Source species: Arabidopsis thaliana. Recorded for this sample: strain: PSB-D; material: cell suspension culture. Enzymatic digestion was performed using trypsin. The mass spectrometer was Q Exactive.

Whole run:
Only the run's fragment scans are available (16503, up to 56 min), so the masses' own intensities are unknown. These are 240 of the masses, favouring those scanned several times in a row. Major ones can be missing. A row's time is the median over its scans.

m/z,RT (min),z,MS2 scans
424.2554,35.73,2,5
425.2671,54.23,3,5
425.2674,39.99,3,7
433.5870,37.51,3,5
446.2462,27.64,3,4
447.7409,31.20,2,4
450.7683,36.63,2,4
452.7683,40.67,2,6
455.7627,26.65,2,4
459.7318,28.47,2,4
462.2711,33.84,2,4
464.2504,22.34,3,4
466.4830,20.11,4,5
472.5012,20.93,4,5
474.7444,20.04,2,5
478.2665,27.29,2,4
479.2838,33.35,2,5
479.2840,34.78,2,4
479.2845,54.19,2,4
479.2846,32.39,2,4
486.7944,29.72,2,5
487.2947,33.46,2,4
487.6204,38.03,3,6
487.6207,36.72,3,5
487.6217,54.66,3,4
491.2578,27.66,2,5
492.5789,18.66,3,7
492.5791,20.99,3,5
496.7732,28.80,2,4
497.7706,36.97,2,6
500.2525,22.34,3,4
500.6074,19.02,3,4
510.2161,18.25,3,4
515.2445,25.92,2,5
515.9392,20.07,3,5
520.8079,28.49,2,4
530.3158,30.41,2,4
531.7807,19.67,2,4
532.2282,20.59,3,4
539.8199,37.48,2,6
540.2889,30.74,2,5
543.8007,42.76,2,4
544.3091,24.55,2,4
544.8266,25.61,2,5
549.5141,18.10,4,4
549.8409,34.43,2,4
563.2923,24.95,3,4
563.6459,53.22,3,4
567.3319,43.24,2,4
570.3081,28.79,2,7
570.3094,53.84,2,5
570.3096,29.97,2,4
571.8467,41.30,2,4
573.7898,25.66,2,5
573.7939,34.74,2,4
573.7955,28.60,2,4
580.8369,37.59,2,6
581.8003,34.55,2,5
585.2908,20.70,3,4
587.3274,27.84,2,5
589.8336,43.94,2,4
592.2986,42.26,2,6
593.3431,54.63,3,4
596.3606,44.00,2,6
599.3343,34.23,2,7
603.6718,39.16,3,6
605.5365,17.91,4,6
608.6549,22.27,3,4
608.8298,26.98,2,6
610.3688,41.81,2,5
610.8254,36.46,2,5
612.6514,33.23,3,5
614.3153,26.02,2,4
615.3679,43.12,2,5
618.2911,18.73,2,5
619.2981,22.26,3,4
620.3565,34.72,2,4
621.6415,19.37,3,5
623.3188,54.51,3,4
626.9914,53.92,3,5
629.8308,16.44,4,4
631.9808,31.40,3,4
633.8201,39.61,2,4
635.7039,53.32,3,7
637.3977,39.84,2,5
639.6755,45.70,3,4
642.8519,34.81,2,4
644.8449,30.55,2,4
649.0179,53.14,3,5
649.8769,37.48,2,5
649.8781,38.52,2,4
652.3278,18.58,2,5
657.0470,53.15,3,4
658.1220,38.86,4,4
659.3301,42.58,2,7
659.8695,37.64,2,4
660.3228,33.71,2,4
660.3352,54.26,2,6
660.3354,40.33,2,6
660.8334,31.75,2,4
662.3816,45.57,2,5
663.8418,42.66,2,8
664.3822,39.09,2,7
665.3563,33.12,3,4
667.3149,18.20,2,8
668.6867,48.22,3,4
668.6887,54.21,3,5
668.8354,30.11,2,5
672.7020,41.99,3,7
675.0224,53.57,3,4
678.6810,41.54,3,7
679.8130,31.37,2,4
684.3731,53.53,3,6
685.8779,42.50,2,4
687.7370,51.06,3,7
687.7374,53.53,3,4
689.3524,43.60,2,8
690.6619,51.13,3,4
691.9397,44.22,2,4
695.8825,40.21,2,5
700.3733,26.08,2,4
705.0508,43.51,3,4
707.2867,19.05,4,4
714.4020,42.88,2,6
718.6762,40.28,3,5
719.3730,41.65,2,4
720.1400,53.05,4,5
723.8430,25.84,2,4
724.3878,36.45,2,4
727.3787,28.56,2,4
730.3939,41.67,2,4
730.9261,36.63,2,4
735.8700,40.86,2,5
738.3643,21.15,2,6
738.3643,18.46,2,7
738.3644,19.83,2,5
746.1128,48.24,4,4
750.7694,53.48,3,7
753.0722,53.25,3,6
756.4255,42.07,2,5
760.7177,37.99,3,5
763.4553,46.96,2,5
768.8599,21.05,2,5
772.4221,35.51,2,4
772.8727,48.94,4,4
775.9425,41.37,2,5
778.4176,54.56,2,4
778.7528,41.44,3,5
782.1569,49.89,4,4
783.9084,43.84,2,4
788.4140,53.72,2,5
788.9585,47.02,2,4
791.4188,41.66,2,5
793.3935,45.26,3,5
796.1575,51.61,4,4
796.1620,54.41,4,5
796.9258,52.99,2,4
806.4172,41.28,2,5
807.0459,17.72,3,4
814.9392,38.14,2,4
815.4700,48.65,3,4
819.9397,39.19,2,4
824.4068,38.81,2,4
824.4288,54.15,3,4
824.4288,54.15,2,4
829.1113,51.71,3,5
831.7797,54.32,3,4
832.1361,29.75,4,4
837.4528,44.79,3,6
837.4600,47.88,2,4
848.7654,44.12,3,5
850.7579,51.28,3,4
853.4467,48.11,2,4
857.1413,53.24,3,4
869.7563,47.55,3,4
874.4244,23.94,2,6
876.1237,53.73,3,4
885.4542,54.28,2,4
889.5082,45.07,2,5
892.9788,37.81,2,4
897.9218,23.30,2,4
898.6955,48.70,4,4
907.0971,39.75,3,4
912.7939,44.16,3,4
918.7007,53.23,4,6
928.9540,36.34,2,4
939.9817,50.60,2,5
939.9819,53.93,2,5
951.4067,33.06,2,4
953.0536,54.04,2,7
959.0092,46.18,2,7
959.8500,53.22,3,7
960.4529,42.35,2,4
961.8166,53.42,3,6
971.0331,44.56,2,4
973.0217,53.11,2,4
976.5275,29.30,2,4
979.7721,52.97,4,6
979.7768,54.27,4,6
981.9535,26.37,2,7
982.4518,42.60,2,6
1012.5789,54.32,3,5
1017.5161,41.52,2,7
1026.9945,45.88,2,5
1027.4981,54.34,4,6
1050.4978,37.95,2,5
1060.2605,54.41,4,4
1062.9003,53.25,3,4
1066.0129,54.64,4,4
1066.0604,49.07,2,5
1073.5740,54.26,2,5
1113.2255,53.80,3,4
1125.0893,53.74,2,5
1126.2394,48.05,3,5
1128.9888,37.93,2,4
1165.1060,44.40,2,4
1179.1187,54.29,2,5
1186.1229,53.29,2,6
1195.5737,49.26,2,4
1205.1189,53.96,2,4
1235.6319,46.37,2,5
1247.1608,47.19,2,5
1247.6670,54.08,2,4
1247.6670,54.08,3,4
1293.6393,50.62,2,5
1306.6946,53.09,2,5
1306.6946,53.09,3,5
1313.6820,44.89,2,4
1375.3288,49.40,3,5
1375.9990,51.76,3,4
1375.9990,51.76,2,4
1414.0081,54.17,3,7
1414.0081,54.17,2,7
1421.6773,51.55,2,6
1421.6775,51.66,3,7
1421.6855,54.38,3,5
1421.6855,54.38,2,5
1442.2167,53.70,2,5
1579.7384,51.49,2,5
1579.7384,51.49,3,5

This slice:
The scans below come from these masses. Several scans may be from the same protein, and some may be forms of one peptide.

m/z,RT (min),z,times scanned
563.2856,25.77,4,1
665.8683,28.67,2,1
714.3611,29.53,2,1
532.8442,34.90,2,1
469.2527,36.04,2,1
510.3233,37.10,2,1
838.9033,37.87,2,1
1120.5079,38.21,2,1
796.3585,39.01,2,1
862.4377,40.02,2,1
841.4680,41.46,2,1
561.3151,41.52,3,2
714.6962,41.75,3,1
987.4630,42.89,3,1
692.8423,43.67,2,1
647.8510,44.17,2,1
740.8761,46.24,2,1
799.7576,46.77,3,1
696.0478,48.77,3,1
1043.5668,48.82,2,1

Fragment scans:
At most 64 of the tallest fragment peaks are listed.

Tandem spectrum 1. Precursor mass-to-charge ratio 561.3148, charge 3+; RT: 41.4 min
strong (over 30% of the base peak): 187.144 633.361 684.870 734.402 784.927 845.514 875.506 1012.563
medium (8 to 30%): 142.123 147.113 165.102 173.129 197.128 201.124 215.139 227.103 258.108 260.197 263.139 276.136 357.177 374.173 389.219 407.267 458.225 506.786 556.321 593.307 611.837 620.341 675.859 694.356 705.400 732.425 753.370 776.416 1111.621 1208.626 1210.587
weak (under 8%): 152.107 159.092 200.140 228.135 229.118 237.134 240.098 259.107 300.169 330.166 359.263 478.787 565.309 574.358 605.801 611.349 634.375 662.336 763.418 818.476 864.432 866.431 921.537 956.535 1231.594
What each peak is: y1 147.113; int. TV-28 173.129; a2 187.144; b2-18 197.128; int. QV-28 200.140; int. TV 201.124; b2 215.139; int. QV 228.135; int. VE 229.118; int. VH 237.134; int. EQ-18 240.098; int. EQ 258.108; y2 260.197; int. TVE 330.166; int. VEQ 357.177; y3 359.263; int. TVEQ 458.225; y9^2 506.786; y10^2 556.321; y5 574.358; y11-18^2 611.349; y11-17^2 611.837; y11^2 620.341; b12^2 662.336; y12-18^2 675.859; y12^2 684.870; y6 705.400; y13^2 734.402; y14-17^2 776.416; y14^2 784.927; y7 818.476; y8 875.506; y9 1012.563; y10 1111.621
Candidate: ITVEQVHGLMSQVIK - high

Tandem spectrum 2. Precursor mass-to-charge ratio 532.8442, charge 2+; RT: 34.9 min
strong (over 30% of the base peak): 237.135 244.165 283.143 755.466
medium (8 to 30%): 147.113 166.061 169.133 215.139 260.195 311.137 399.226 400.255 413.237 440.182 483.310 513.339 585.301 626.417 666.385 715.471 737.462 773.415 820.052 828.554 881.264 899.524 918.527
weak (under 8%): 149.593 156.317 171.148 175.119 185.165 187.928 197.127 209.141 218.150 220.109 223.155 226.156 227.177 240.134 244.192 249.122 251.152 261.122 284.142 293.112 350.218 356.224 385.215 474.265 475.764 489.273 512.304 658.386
What each peak is: y1 147.113; a2 209.141; b2 237.135; y2 260.195; b3 350.218; y9^2 483.310; y7 715.471; y8 828.554
Candidate: VHISALALLK - high
Likely interfering peptide: FYEILGVPK, 2+, precursor 533.30. Ions: y2 244.165; b2 311.137; y4 400.255; b3 440.182; y5 513.339; y7 755.466; y8 918.527

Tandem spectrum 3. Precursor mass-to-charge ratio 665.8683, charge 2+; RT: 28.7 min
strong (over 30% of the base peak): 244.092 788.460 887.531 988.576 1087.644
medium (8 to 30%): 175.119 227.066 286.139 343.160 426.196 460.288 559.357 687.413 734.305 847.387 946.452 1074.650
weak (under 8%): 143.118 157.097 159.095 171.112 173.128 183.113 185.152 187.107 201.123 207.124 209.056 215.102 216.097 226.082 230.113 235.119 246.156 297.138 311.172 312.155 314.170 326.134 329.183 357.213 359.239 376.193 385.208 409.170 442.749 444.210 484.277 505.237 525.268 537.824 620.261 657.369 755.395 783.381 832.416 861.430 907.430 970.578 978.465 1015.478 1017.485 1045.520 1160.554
What each peak is: int. VT-28 173.128; y1 175.119; int. VT-18 183.113; int. VT 201.123; a2 216.097; b2-18 226.082; b2-17 227.066; int. TQ 230.113; b2 244.092; y2 246.156; int. QVT-18 311.172; b3-17 326.134; int. QVT 329.183; b3 343.160; y3 359.239; b4-18 426.196; b4 444.210; y4 460.288; b5-18 525.268; y5 559.357; y6 687.413; y7 788.460; y8 887.531; y9 988.576; y10 1087.644
Candidate: DQVTVTQVTIAR - high
Likely interfering peptide: GIDVVLNDESNR, 2+, precursor 665.83. Ions: b2 171.112; b3 286.139; y3 376.193; b4 385.208; b5 484.277; y4 505.237; y5 620.261; y6 734.305; y7 847.387; y8 946.452; y9 1045.520; y10 1160.554

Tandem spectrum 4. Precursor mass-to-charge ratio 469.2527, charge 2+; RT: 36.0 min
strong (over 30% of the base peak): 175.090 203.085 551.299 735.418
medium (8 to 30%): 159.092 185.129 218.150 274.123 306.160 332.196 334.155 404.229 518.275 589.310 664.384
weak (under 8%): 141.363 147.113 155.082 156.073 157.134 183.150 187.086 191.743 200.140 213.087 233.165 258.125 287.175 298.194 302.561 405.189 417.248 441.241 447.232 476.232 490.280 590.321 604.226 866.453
What each peak is: y1 147.113; int. AL-28 157.134; W immonium 159.092; a2 175.090; int. AL 185.129; y2-18 200.140; b2 203.085; y2 218.150; int. WA 258.125; b3 274.123; int. FW-28 306.160; int. ALF 332.196; int. FW 334.155; y3 404.229; int. FWA 405.189; int. ALFW 518.275; y4 551.299; y5 664.384; y6 735.418; y7 866.453
Candidate: AMALFWAK - high

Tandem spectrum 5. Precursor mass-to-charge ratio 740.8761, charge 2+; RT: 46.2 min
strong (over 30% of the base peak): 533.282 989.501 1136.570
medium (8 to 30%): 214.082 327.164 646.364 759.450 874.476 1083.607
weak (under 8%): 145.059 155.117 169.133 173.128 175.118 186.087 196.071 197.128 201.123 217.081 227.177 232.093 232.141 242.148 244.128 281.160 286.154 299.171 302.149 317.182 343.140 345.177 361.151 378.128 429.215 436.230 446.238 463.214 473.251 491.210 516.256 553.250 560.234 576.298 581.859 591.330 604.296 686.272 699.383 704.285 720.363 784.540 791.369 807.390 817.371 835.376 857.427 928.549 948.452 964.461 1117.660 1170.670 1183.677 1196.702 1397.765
What each peak is: b2 145.059; int. SI-28 173.128; y1 175.118; int. SI 201.123; b3-18 214.082; int. LI 227.177; b3 232.093; y2 232.141; int. PGF 302.149; a4 317.182; b4-18 327.164; b4 345.177; int. FDD 378.128; y4 436.230; int. SIFD 463.214; int. IFDD 491.210; y5-17 516.256; y5 533.282; y6 646.364; b7-18 704.285; y7 759.450; a8 807.390; b8-18 817.371; b8 835.376; y8 874.476; y9 989.501; y10 1136.570
Candidate: GSSIFDDLIPGFGR - high

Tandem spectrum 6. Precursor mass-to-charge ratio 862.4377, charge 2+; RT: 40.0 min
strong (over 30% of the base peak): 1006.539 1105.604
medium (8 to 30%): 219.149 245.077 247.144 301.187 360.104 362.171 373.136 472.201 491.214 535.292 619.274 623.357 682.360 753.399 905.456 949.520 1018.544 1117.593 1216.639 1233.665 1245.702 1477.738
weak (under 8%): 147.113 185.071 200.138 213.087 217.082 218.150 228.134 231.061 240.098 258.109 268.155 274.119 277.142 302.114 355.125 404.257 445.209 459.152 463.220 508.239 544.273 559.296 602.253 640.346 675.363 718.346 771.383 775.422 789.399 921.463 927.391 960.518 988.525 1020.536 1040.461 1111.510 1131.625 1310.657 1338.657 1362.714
What each peak is: y1 147.113; y2-18 200.138; int. DE-28 217.082; y2 218.150; a2 219.149; int. QV 228.134; int. EQ-18 240.098; int. DE 245.077; b2 247.144; int. EQ 258.109; int. DEQ-18 355.125; b3 362.171; int. DEQ 373.136; a4 463.220; int. VDEQ 472.201; b4 491.214; y5 535.292; b5-17 602.253; b5 619.274; y6 682.360; b6 718.346; y7 753.399; y9 949.520; y10-18 988.525; y10 1006.539; y11 1105.604; y12-17 1216.639; y12 1233.665; y13 1362.714; y14 1477.738
Candidate: FVDEQVGPVAFMSVAK - high
Likely interfering peptide: ETMDLLITETGIGAEK, 2+, precursor 860.94. Ions: y7 675.363; y9 905.456; y10 1018.544; y11 1131.625

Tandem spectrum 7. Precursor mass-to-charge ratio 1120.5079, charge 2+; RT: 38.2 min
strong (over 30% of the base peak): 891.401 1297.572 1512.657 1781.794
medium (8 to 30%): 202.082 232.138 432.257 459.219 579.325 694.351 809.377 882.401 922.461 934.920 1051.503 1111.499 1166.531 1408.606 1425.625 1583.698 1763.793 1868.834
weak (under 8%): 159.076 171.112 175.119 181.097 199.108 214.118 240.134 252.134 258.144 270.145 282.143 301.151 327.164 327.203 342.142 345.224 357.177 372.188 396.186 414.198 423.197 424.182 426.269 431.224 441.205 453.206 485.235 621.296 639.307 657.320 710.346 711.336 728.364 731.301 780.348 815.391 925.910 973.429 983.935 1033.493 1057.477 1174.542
What each peak is: b2 159.076; int. IG 171.112; y1 175.119; int. PT-18 181.097; int. PT 199.108; int. NS 202.082; int. VN 214.118; y2 232.138; b3-18 240.134; int. PTA-18 252.134; b3 258.144; int. PTA 270.145; int. SVN 301.151; y3 345.224; int. SPTA 357.177; b4 372.188; a5 431.224; y4 432.257; b5-18 441.205; b5 459.219; int. PTASQ 485.235; y5 579.325; b7-18 639.307; b7 657.320; y6 694.351; b8-18 710.346; b8-17 711.336; y7 809.377; b9 815.391; y16-18^2 882.401; y16^2 891.401; y8 922.461; y17-18^2 925.910; y17^2 934.920; y9-18 1033.493; y9 1051.503; precursor-18^2 1111.499; y10 1166.531; y11 1297.572; y12-17 1408.606; y12 1425.625; y13 1512.657; y14 1583.698; y16-18 1763.793; y16 1781.794; y17 1868.834
Candidate: ASVNSPTASQMDELDDFSIGR - high

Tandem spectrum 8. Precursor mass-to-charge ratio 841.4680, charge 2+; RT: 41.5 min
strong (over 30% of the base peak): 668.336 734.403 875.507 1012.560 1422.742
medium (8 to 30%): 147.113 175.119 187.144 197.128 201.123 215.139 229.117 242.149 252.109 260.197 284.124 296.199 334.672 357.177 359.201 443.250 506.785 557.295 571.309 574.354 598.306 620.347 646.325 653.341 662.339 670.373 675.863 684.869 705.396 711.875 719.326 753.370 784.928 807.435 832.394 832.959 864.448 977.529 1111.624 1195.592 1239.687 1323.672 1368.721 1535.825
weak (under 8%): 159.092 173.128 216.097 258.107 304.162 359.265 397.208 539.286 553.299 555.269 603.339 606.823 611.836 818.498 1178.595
Same neutral mass as scan 1, in a different charge state and at about the same time. Shared peaks include that scan's y8, y9, y9^2, y10, y11^2, y12^2, y13^2 and y14^2.
What each peak is: y1 147.113; int. TV-28 173.128; a2 187.144; b2-18 197.128; int. TV 201.123; b2 215.139; int. SQ 216.097; int. VE 229.117; int. EQ 258.107; y2 260.197; b3-18 296.199; int. VEQ 357.177; y3 359.265; b4 443.250; y9^2 506.785; b5-18 553.299; b5 571.309; y5 574.354; b11^2 598.306; y11-17^2 611.836; y11^2 620.347; b12^2 662.339; b6 670.373; y12-18^2 675.863; y12^2 684.869; y6 705.396; b13^2 711.875; y13^2 734.403; y14^2 784.928; b7 807.435; precursor-17^2 832.959; y8 875.507; y9 1012.560; y10 1111.624; b11-17 1178.595; y11 1239.687; b12 1323.672; y12 1368.721; b13 1422.742; b14 1535.825
Candidate: ITVEQVHGLMSQVIK - high

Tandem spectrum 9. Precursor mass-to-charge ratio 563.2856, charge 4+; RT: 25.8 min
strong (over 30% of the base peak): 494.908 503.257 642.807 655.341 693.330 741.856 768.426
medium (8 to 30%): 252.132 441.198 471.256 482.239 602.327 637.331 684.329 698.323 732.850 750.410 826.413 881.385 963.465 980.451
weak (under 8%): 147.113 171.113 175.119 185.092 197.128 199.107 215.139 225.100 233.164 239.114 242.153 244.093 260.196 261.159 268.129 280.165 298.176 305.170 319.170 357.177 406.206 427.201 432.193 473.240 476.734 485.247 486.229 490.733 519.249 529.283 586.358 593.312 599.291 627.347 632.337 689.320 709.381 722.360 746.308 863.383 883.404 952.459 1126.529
What each peak is: int. PT-28 171.113; y1 175.119; int. PS 185.092; int. VP 197.128; int. PT 199.107; int. HS 225.100; int. NE 244.093; y5^2 252.132; int. PSI-18 280.165; int. PSI 298.176; y3 319.170; int. PTSA 357.177; y4 406.206; b4 471.256; y9-18^2 473.240; y9^2 482.239; y5-18 485.247; y5-17 486.229; y14^3 494.908; y5 503.257; y11^2 599.291; y6 602.327; a6 627.347; b6-18 637.331; y12^2 642.807; b6 655.341; y13-18^2 684.329; y13^2 693.330; y7-17 722.360; y14-18^2 732.850; y14^2 741.856; b7-18 750.410; b7 768.426; y8 826.413; y9 963.465; y10 1126.529
Candidate: KVNEPSIPTSAYHSHVPSSGR - high

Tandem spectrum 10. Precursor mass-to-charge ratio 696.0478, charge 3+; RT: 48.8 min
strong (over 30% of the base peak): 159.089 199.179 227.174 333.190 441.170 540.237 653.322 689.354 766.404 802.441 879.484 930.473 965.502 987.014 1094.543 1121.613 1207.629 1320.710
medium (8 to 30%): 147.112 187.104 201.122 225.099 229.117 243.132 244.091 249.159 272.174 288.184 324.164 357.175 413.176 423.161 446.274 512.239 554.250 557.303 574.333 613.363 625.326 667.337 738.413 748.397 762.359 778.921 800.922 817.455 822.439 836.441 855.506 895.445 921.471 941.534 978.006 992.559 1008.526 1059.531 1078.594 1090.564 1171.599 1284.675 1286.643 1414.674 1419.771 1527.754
What each peak is: y1 147.112; W immonium 159.089; a2 199.179; int. LS 201.122; int. SH 225.099; b2 227.174; int. ID 229.117; int. LE 243.132; int. DQ 244.091; int. SHV 324.164; y2 333.190; int. IDQ 357.175; int. SESH 441.170; y3 446.274; y4-17 557.303; y4 574.333; b6 667.337; y5 689.354; a7 738.413; b7-18 748.397; b7 766.404; y12^2 778.921; y6 802.441; y13^2 822.439; b8 879.484; y15-18^2 921.471; y15^2 930.473; y7 965.502; y16-18^2 978.006; y16^2 987.014; y8 1094.543; b10 1121.613; y9 1207.629; b11 1284.675; y10 1320.710; y11 1419.771
Candidate: ILSESHVILEYIDQIWK - high

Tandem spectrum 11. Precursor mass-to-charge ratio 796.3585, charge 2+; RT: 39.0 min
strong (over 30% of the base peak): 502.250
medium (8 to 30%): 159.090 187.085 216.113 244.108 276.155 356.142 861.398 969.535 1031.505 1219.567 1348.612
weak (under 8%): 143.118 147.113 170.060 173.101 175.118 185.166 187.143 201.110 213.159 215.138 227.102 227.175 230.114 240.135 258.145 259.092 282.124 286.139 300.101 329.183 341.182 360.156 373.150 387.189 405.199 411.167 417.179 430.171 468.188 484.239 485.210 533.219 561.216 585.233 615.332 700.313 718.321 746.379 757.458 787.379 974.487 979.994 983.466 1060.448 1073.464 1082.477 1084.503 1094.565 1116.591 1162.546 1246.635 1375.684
What each peak is: y1 147.113; W immonium 159.090; a2 216.113; int. PE 227.102; b2 244.108; y2-18 258.145; int. EE 259.092; y2 276.155; int. GID 286.139; int. PEE 356.142; int. IDM 360.156; b3 373.150; y3-18 387.189; y3 405.199; int. MGID 417.179; b4 430.171; y4-18 484.239; y4 502.250; a5 533.219; b5 561.216; y5 615.332; y6 746.379; y7 861.398; y8 974.487; y9 1031.505; y10 1162.546; y11 1219.567; y12 1348.612
Candidate: GWEGMGIDMIPEEK - high

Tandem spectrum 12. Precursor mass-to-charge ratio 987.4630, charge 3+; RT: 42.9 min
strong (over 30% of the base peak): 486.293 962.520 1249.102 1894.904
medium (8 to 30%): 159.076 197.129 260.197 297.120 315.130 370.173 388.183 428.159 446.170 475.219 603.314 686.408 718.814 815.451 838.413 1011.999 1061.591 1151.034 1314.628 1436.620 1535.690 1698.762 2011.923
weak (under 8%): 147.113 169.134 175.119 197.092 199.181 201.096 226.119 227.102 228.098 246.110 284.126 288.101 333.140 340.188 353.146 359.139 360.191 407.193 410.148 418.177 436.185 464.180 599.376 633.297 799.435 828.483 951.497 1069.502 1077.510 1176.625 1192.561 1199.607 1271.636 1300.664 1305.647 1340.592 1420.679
What each peak is: y1 147.113; b2 159.076; int. PV-28 169.134; int. PV 197.129; int. PE 227.102; b3-18 228.098; b3 246.110; y2 260.197; b4-18 315.130; b4 333.140; int. IPE 340.188; int. PVY 360.191; int. YDK 407.193; a5 436.185; b5-18 446.170; b5 464.180; int. PVYD 475.219; y4 486.293; y5 599.376; int. PVYDK 603.314; y6 686.408; y7 815.451; y8 962.520; y17^2 1011.999; y9 1061.591; y18^2 1069.502; y19^2 1151.034; y10 1176.625; y21^2 1249.102; y11 1305.647; y22^2 1314.628; y12 1420.679; y14 1698.762; y16 1894.904
Candidate: SASSMPVYDKPVYDDEDVFESIPELK - high

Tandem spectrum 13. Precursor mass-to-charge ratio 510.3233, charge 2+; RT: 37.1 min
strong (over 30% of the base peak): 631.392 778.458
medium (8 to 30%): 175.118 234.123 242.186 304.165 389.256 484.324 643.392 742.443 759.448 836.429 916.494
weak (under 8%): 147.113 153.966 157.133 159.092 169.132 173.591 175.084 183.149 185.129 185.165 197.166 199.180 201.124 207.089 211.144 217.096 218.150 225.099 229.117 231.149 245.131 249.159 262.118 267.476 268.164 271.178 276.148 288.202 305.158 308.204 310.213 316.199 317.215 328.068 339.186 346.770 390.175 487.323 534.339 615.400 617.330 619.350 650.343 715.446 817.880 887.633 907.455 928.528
What each peak is: y1 175.118; int. PL-28 183.149; int. PL 211.144; b2 242.186; y2-17 305.158; int. PLV 310.213; y5^2 316.199; b3 389.256; y4 534.339; y5 631.392; y6 778.458
Candidate: IKFPLVFR - fairly high

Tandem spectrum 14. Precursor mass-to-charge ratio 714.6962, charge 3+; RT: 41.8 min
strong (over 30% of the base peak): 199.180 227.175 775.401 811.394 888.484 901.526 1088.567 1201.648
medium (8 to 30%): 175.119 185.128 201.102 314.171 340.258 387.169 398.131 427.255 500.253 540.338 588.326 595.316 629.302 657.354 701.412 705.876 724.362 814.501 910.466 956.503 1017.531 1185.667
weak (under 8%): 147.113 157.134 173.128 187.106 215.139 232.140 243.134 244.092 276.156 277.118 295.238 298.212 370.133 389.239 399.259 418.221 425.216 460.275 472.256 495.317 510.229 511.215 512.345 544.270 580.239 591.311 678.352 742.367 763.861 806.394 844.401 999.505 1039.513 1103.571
What each peak is: y1 175.119; y3 425.216; b6 544.270; y5 595.316; b7 657.354; y6 724.362; y7 811.394; y8 910.466; b10 956.503; y9 1039.513; b11 1103.571
Candidate: KGTGEALLADFEVSEGIYSR - fairly high

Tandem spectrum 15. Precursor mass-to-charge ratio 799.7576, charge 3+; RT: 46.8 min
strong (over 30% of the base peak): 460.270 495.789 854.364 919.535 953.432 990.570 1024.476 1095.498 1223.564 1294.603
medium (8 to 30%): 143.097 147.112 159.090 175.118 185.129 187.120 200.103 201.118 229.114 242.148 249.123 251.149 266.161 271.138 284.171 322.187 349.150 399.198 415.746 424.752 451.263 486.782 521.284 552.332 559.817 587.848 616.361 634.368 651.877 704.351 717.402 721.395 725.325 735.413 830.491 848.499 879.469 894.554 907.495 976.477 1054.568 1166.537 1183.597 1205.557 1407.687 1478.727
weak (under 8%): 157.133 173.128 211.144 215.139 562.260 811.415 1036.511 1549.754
What each peak is: y1 147.112; int. AL-28 157.133; int. AL 185.129; y3^2 200.103; int. LT 215.139; int. LAG 242.148; b2 251.149; y2-18 266.161; int. AQA 271.138; y2 284.171; b3 322.187; y3 399.198; b8-18^2 415.746; b8^2 424.752; b9-18^2 451.263; b9^2 460.270; b10-18^2 486.782; b10^2 495.789; b5 521.284; b11^2 552.332; y4 562.260; b12^2 587.848; b13^2 616.361; b6 634.368; b14^2 651.877; y13^2 704.351; b7-18 717.402; y5 725.325; b7 735.413; b8-18 830.491; b8 848.499; y6 854.364; b9 919.535; y7 953.432; b10 990.570; y8 1024.476; y9 1095.498; y10 1166.537; y11-18 1205.557; y11 1223.564; y12 1294.603; y13 1407.687; y14 1478.727; y15 1549.754
Candidate: LHAQALTLAALAGAAAVEYYDHK - high

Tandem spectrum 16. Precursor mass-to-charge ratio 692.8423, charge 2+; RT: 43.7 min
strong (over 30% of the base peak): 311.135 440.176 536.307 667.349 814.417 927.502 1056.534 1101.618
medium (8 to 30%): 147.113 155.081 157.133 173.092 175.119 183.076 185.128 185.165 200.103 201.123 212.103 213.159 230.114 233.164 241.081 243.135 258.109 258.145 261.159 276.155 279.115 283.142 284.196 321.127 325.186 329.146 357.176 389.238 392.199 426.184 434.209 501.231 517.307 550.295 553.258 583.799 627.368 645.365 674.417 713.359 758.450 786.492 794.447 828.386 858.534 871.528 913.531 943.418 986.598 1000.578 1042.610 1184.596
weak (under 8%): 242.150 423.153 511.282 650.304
What each peak is: y1 147.113; a2 173.092; b2-18 183.076; int. AQ 200.103; int. QE-28 230.114; int. LF-28 233.164; int. EL 243.135; int. QE 258.109; y2-18 258.145; int. LF 261.159; y2 276.155; int. FM 279.115; b3-18 311.135; b3 329.146; y3 389.238; int. LFM 392.199; int. FMF 426.184; b4-18 440.176; y4 536.307; b5-18 553.258; y9-18^2 583.799; y5 667.349; y6 814.417; y7 927.502; y8 1056.534; y9 1184.596
Candidate: EAQELFMFLEK - high
Likely interfering peptide: KNPLNLGGINLDDYFVER, 3+, precursor 693.03. Ions: y1 175.119; y4 550.295; y5 713.359; b8 794.447; y6 828.386; y7 943.418

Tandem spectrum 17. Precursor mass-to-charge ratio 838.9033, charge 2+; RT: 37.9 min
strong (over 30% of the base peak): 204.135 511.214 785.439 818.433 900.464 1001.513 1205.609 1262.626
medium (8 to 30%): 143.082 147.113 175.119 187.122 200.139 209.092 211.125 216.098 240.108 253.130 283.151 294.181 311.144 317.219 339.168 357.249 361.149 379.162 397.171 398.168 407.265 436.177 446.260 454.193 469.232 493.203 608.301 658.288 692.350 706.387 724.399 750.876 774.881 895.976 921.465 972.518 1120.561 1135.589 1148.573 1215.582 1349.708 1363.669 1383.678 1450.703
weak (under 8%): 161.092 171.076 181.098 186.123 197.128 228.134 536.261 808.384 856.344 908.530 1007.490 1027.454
What each peak is: y1 147.113; y2-18 186.123; y2 204.135; b2-18 209.092; int. TGG 216.098; y3 317.219; b4-18 397.171; y4 446.260; b5-18 454.193; int. PLEE 469.232; b6-18 511.214; b7-18 658.288; y7 785.439; y8 900.464; y9 1001.513; y10 1148.573; y11 1205.609; y12 1262.626; y13 1363.669; y14 1450.703
Candidate: EPSTGGFTDPLEEIGK - high

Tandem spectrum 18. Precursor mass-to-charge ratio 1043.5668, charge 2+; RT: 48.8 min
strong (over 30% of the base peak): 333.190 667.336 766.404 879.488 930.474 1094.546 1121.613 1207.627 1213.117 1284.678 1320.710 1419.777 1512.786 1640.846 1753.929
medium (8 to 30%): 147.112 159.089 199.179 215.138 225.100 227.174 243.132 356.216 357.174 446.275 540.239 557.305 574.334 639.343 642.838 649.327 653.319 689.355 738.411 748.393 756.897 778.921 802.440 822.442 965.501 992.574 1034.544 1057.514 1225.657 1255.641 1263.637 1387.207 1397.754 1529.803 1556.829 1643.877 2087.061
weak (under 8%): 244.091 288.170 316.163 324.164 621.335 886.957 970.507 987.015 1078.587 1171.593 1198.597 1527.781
The same neutral mass as scan 10, at another charge and at about the same time. Recurring here: scan 10's y8, y9, y10, y11, y12^2, y13^2, y15^2 and y16^2.
What each peak is: y1 147.112; W immonium 159.089; a2 199.179; int. LE-28 215.138; b2 227.174; int. LE 243.132; int. DQ 244.091; y2-17 316.163; int. SHV 324.164; y2 333.190; int. ILE 356.216; int. IDQ 357.174; y3 446.275; y4-17 557.305; y4 574.334; a6 639.343; b11^2 642.838; b6-18 649.327; b6 667.336; y5 689.355; a7 738.411; b7-18 748.393; b13^2 756.897; b7 766.404; y12^2 778.921; y6 802.440; y13^2 822.442; b8 879.488; y14^2 886.957; y15^2 930.474; y7 965.501; b16^2 970.507; y16^2 987.015; b9 992.574; precursor-18^2 1034.544; y8 1094.546; b10 1121.613; y9 1207.627; b11 1284.678; y10 1320.710; b12 1397.754; y11 1419.777; b13 1512.786; y12 1556.829; b14 1640.846; y13 1643.877; b15 1753.929
Candidate: ILSESHVILEYIDQIWK - high

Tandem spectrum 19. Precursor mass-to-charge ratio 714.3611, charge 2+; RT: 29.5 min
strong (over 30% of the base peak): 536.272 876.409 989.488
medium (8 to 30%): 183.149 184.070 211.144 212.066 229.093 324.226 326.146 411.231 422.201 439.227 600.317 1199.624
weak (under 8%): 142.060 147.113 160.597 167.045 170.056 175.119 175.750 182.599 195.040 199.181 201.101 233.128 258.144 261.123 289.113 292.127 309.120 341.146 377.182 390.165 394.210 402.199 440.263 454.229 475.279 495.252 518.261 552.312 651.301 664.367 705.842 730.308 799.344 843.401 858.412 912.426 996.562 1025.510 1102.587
What each peak is: y1 147.113; int. PI-28 183.149; a2 201.101; int. PI 211.144; b2-17 212.066; b2 229.093; int. PY-28 233.128; y2-18 258.144; int. PY 261.123; b3-17 309.120; int. PIL 324.226; b3 326.146; int. PQD 341.146; int. PYE 390.165; b4-17 422.201; b4 439.227; int. LPQD 454.229; y8^2 495.252; y4-18 518.261; y4 536.272; b5 552.312; y10^2 600.317; y5 651.301; int. PILPQD 664.367; precursor-17^2 705.842; int. PQDPYE 730.308; y7-18 858.412; y7 876.409; b9 989.488; y9 1102.587; y10 1199.624
Candidate: NNPILPQDPYEK - high

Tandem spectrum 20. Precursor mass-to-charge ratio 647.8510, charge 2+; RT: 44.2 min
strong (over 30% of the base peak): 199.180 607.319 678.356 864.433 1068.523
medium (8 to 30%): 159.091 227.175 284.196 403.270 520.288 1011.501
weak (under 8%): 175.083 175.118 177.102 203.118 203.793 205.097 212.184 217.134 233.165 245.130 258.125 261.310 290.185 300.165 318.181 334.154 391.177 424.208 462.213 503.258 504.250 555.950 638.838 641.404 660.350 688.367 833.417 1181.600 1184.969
What each peak is: W immonium 159.091; y1 175.118; int. GF-28 177.102; a2 199.180; int. GF 205.097; int. PF-28 217.134; b2 227.175; int. PF 245.130; int. WA 258.125; b3 284.196; int. LGF 318.181; int. FW 334.154; int. GFW 391.177; y7-17^2 424.208; int. GFWA 462.213; y4-17 503.258; y4 520.288; y5 607.319; precursor-18^2 638.838; y6-18 660.350; y6 678.356; y7 864.433; y8 1011.501; y9 1068.523; y10 1181.600
Candidate: LLGFWASPFTR - high

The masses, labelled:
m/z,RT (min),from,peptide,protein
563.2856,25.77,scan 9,KVNEPSIPTSAYHSHVPSSGR,At4g12770 (or a close relative)
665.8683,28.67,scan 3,DQVTVTQVTIAR,PFD3
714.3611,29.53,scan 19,NNPILPQDPYEK,GSTU4
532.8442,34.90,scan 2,VHISALALLK,CSN5A
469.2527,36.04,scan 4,AMALFWAK,GSTU4
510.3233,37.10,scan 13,IKFPLVFR,RPL18AB (or a close relative)
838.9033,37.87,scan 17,EPSTGGFTDPLEEIGK,At4g12770
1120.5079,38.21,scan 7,ASVNSPTASQMDELDDFSIGR,At4g12770 (or a close relative)
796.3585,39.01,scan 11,GWEGMGIDMIPEEK,GSTU4
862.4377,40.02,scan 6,FVDEQVGPVAFMSVAK,GSTU4
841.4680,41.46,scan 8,ITVEQVHGLMSQVIK,CSN5A (or a close relative)
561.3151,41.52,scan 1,ITVEQVHGLMSQVIK,CSN5A (or a close relative)
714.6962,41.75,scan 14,KGTGEALLADFEVSEGIYSR,PFD3
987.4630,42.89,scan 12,SASSMPVYDKPVYDDEDVFESIPELK,At4g12770 (or a close relative)
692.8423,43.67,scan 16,EAQELFMFLEK,GSTU4
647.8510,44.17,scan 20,LLGFWASPFTR,GSTU4
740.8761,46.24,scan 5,GSSIFDDLIPGFGR,At4g12770 (or a close relative)
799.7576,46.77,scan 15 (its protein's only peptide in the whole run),LHAQALTLAALAGAAAVEYYDHK,hypothetical protein (A0A178UJ07) (rests on one peptide)
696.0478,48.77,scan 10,ILSESHVILEYIDQIWK,GSTU4
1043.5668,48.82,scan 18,ILSESHVILEYIDQIWK,GSTU4

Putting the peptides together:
- Scans 1, 2 and 8: 2 peptides of COP9 signalosome complex subunit 5a (CSN5A, Q8LAZ7). These scans cover residues 59-68 and 317-331 of its 357 residues. 1 of the peptides could also come from a close relative.
- Scans 3 and 14: 2 peptides of Prefoldin subunit 3 (PFD3, P57741). These scans cover residues 88-107 and 160-171 of its 195 residues.
- Scans 4, 6, 10, 11, 16, 18, 19 and 20: 7 peptides of Glutathione S-transferase U4 (GSTU4, Q9ZW27). These scans cover residues 10-20, 66-118, 129-139 and 170-183 of its 224 residues.
- Scans 5, 7, 9, 12 and 17: 5 peptides of Auxilin-related protein 2 (At4g12770, Q0WQ57). These scans cover residues 107-132, 184-197, 245-260 and 387-428 of its 891 residues. 4 of the peptides could also come from a close relative.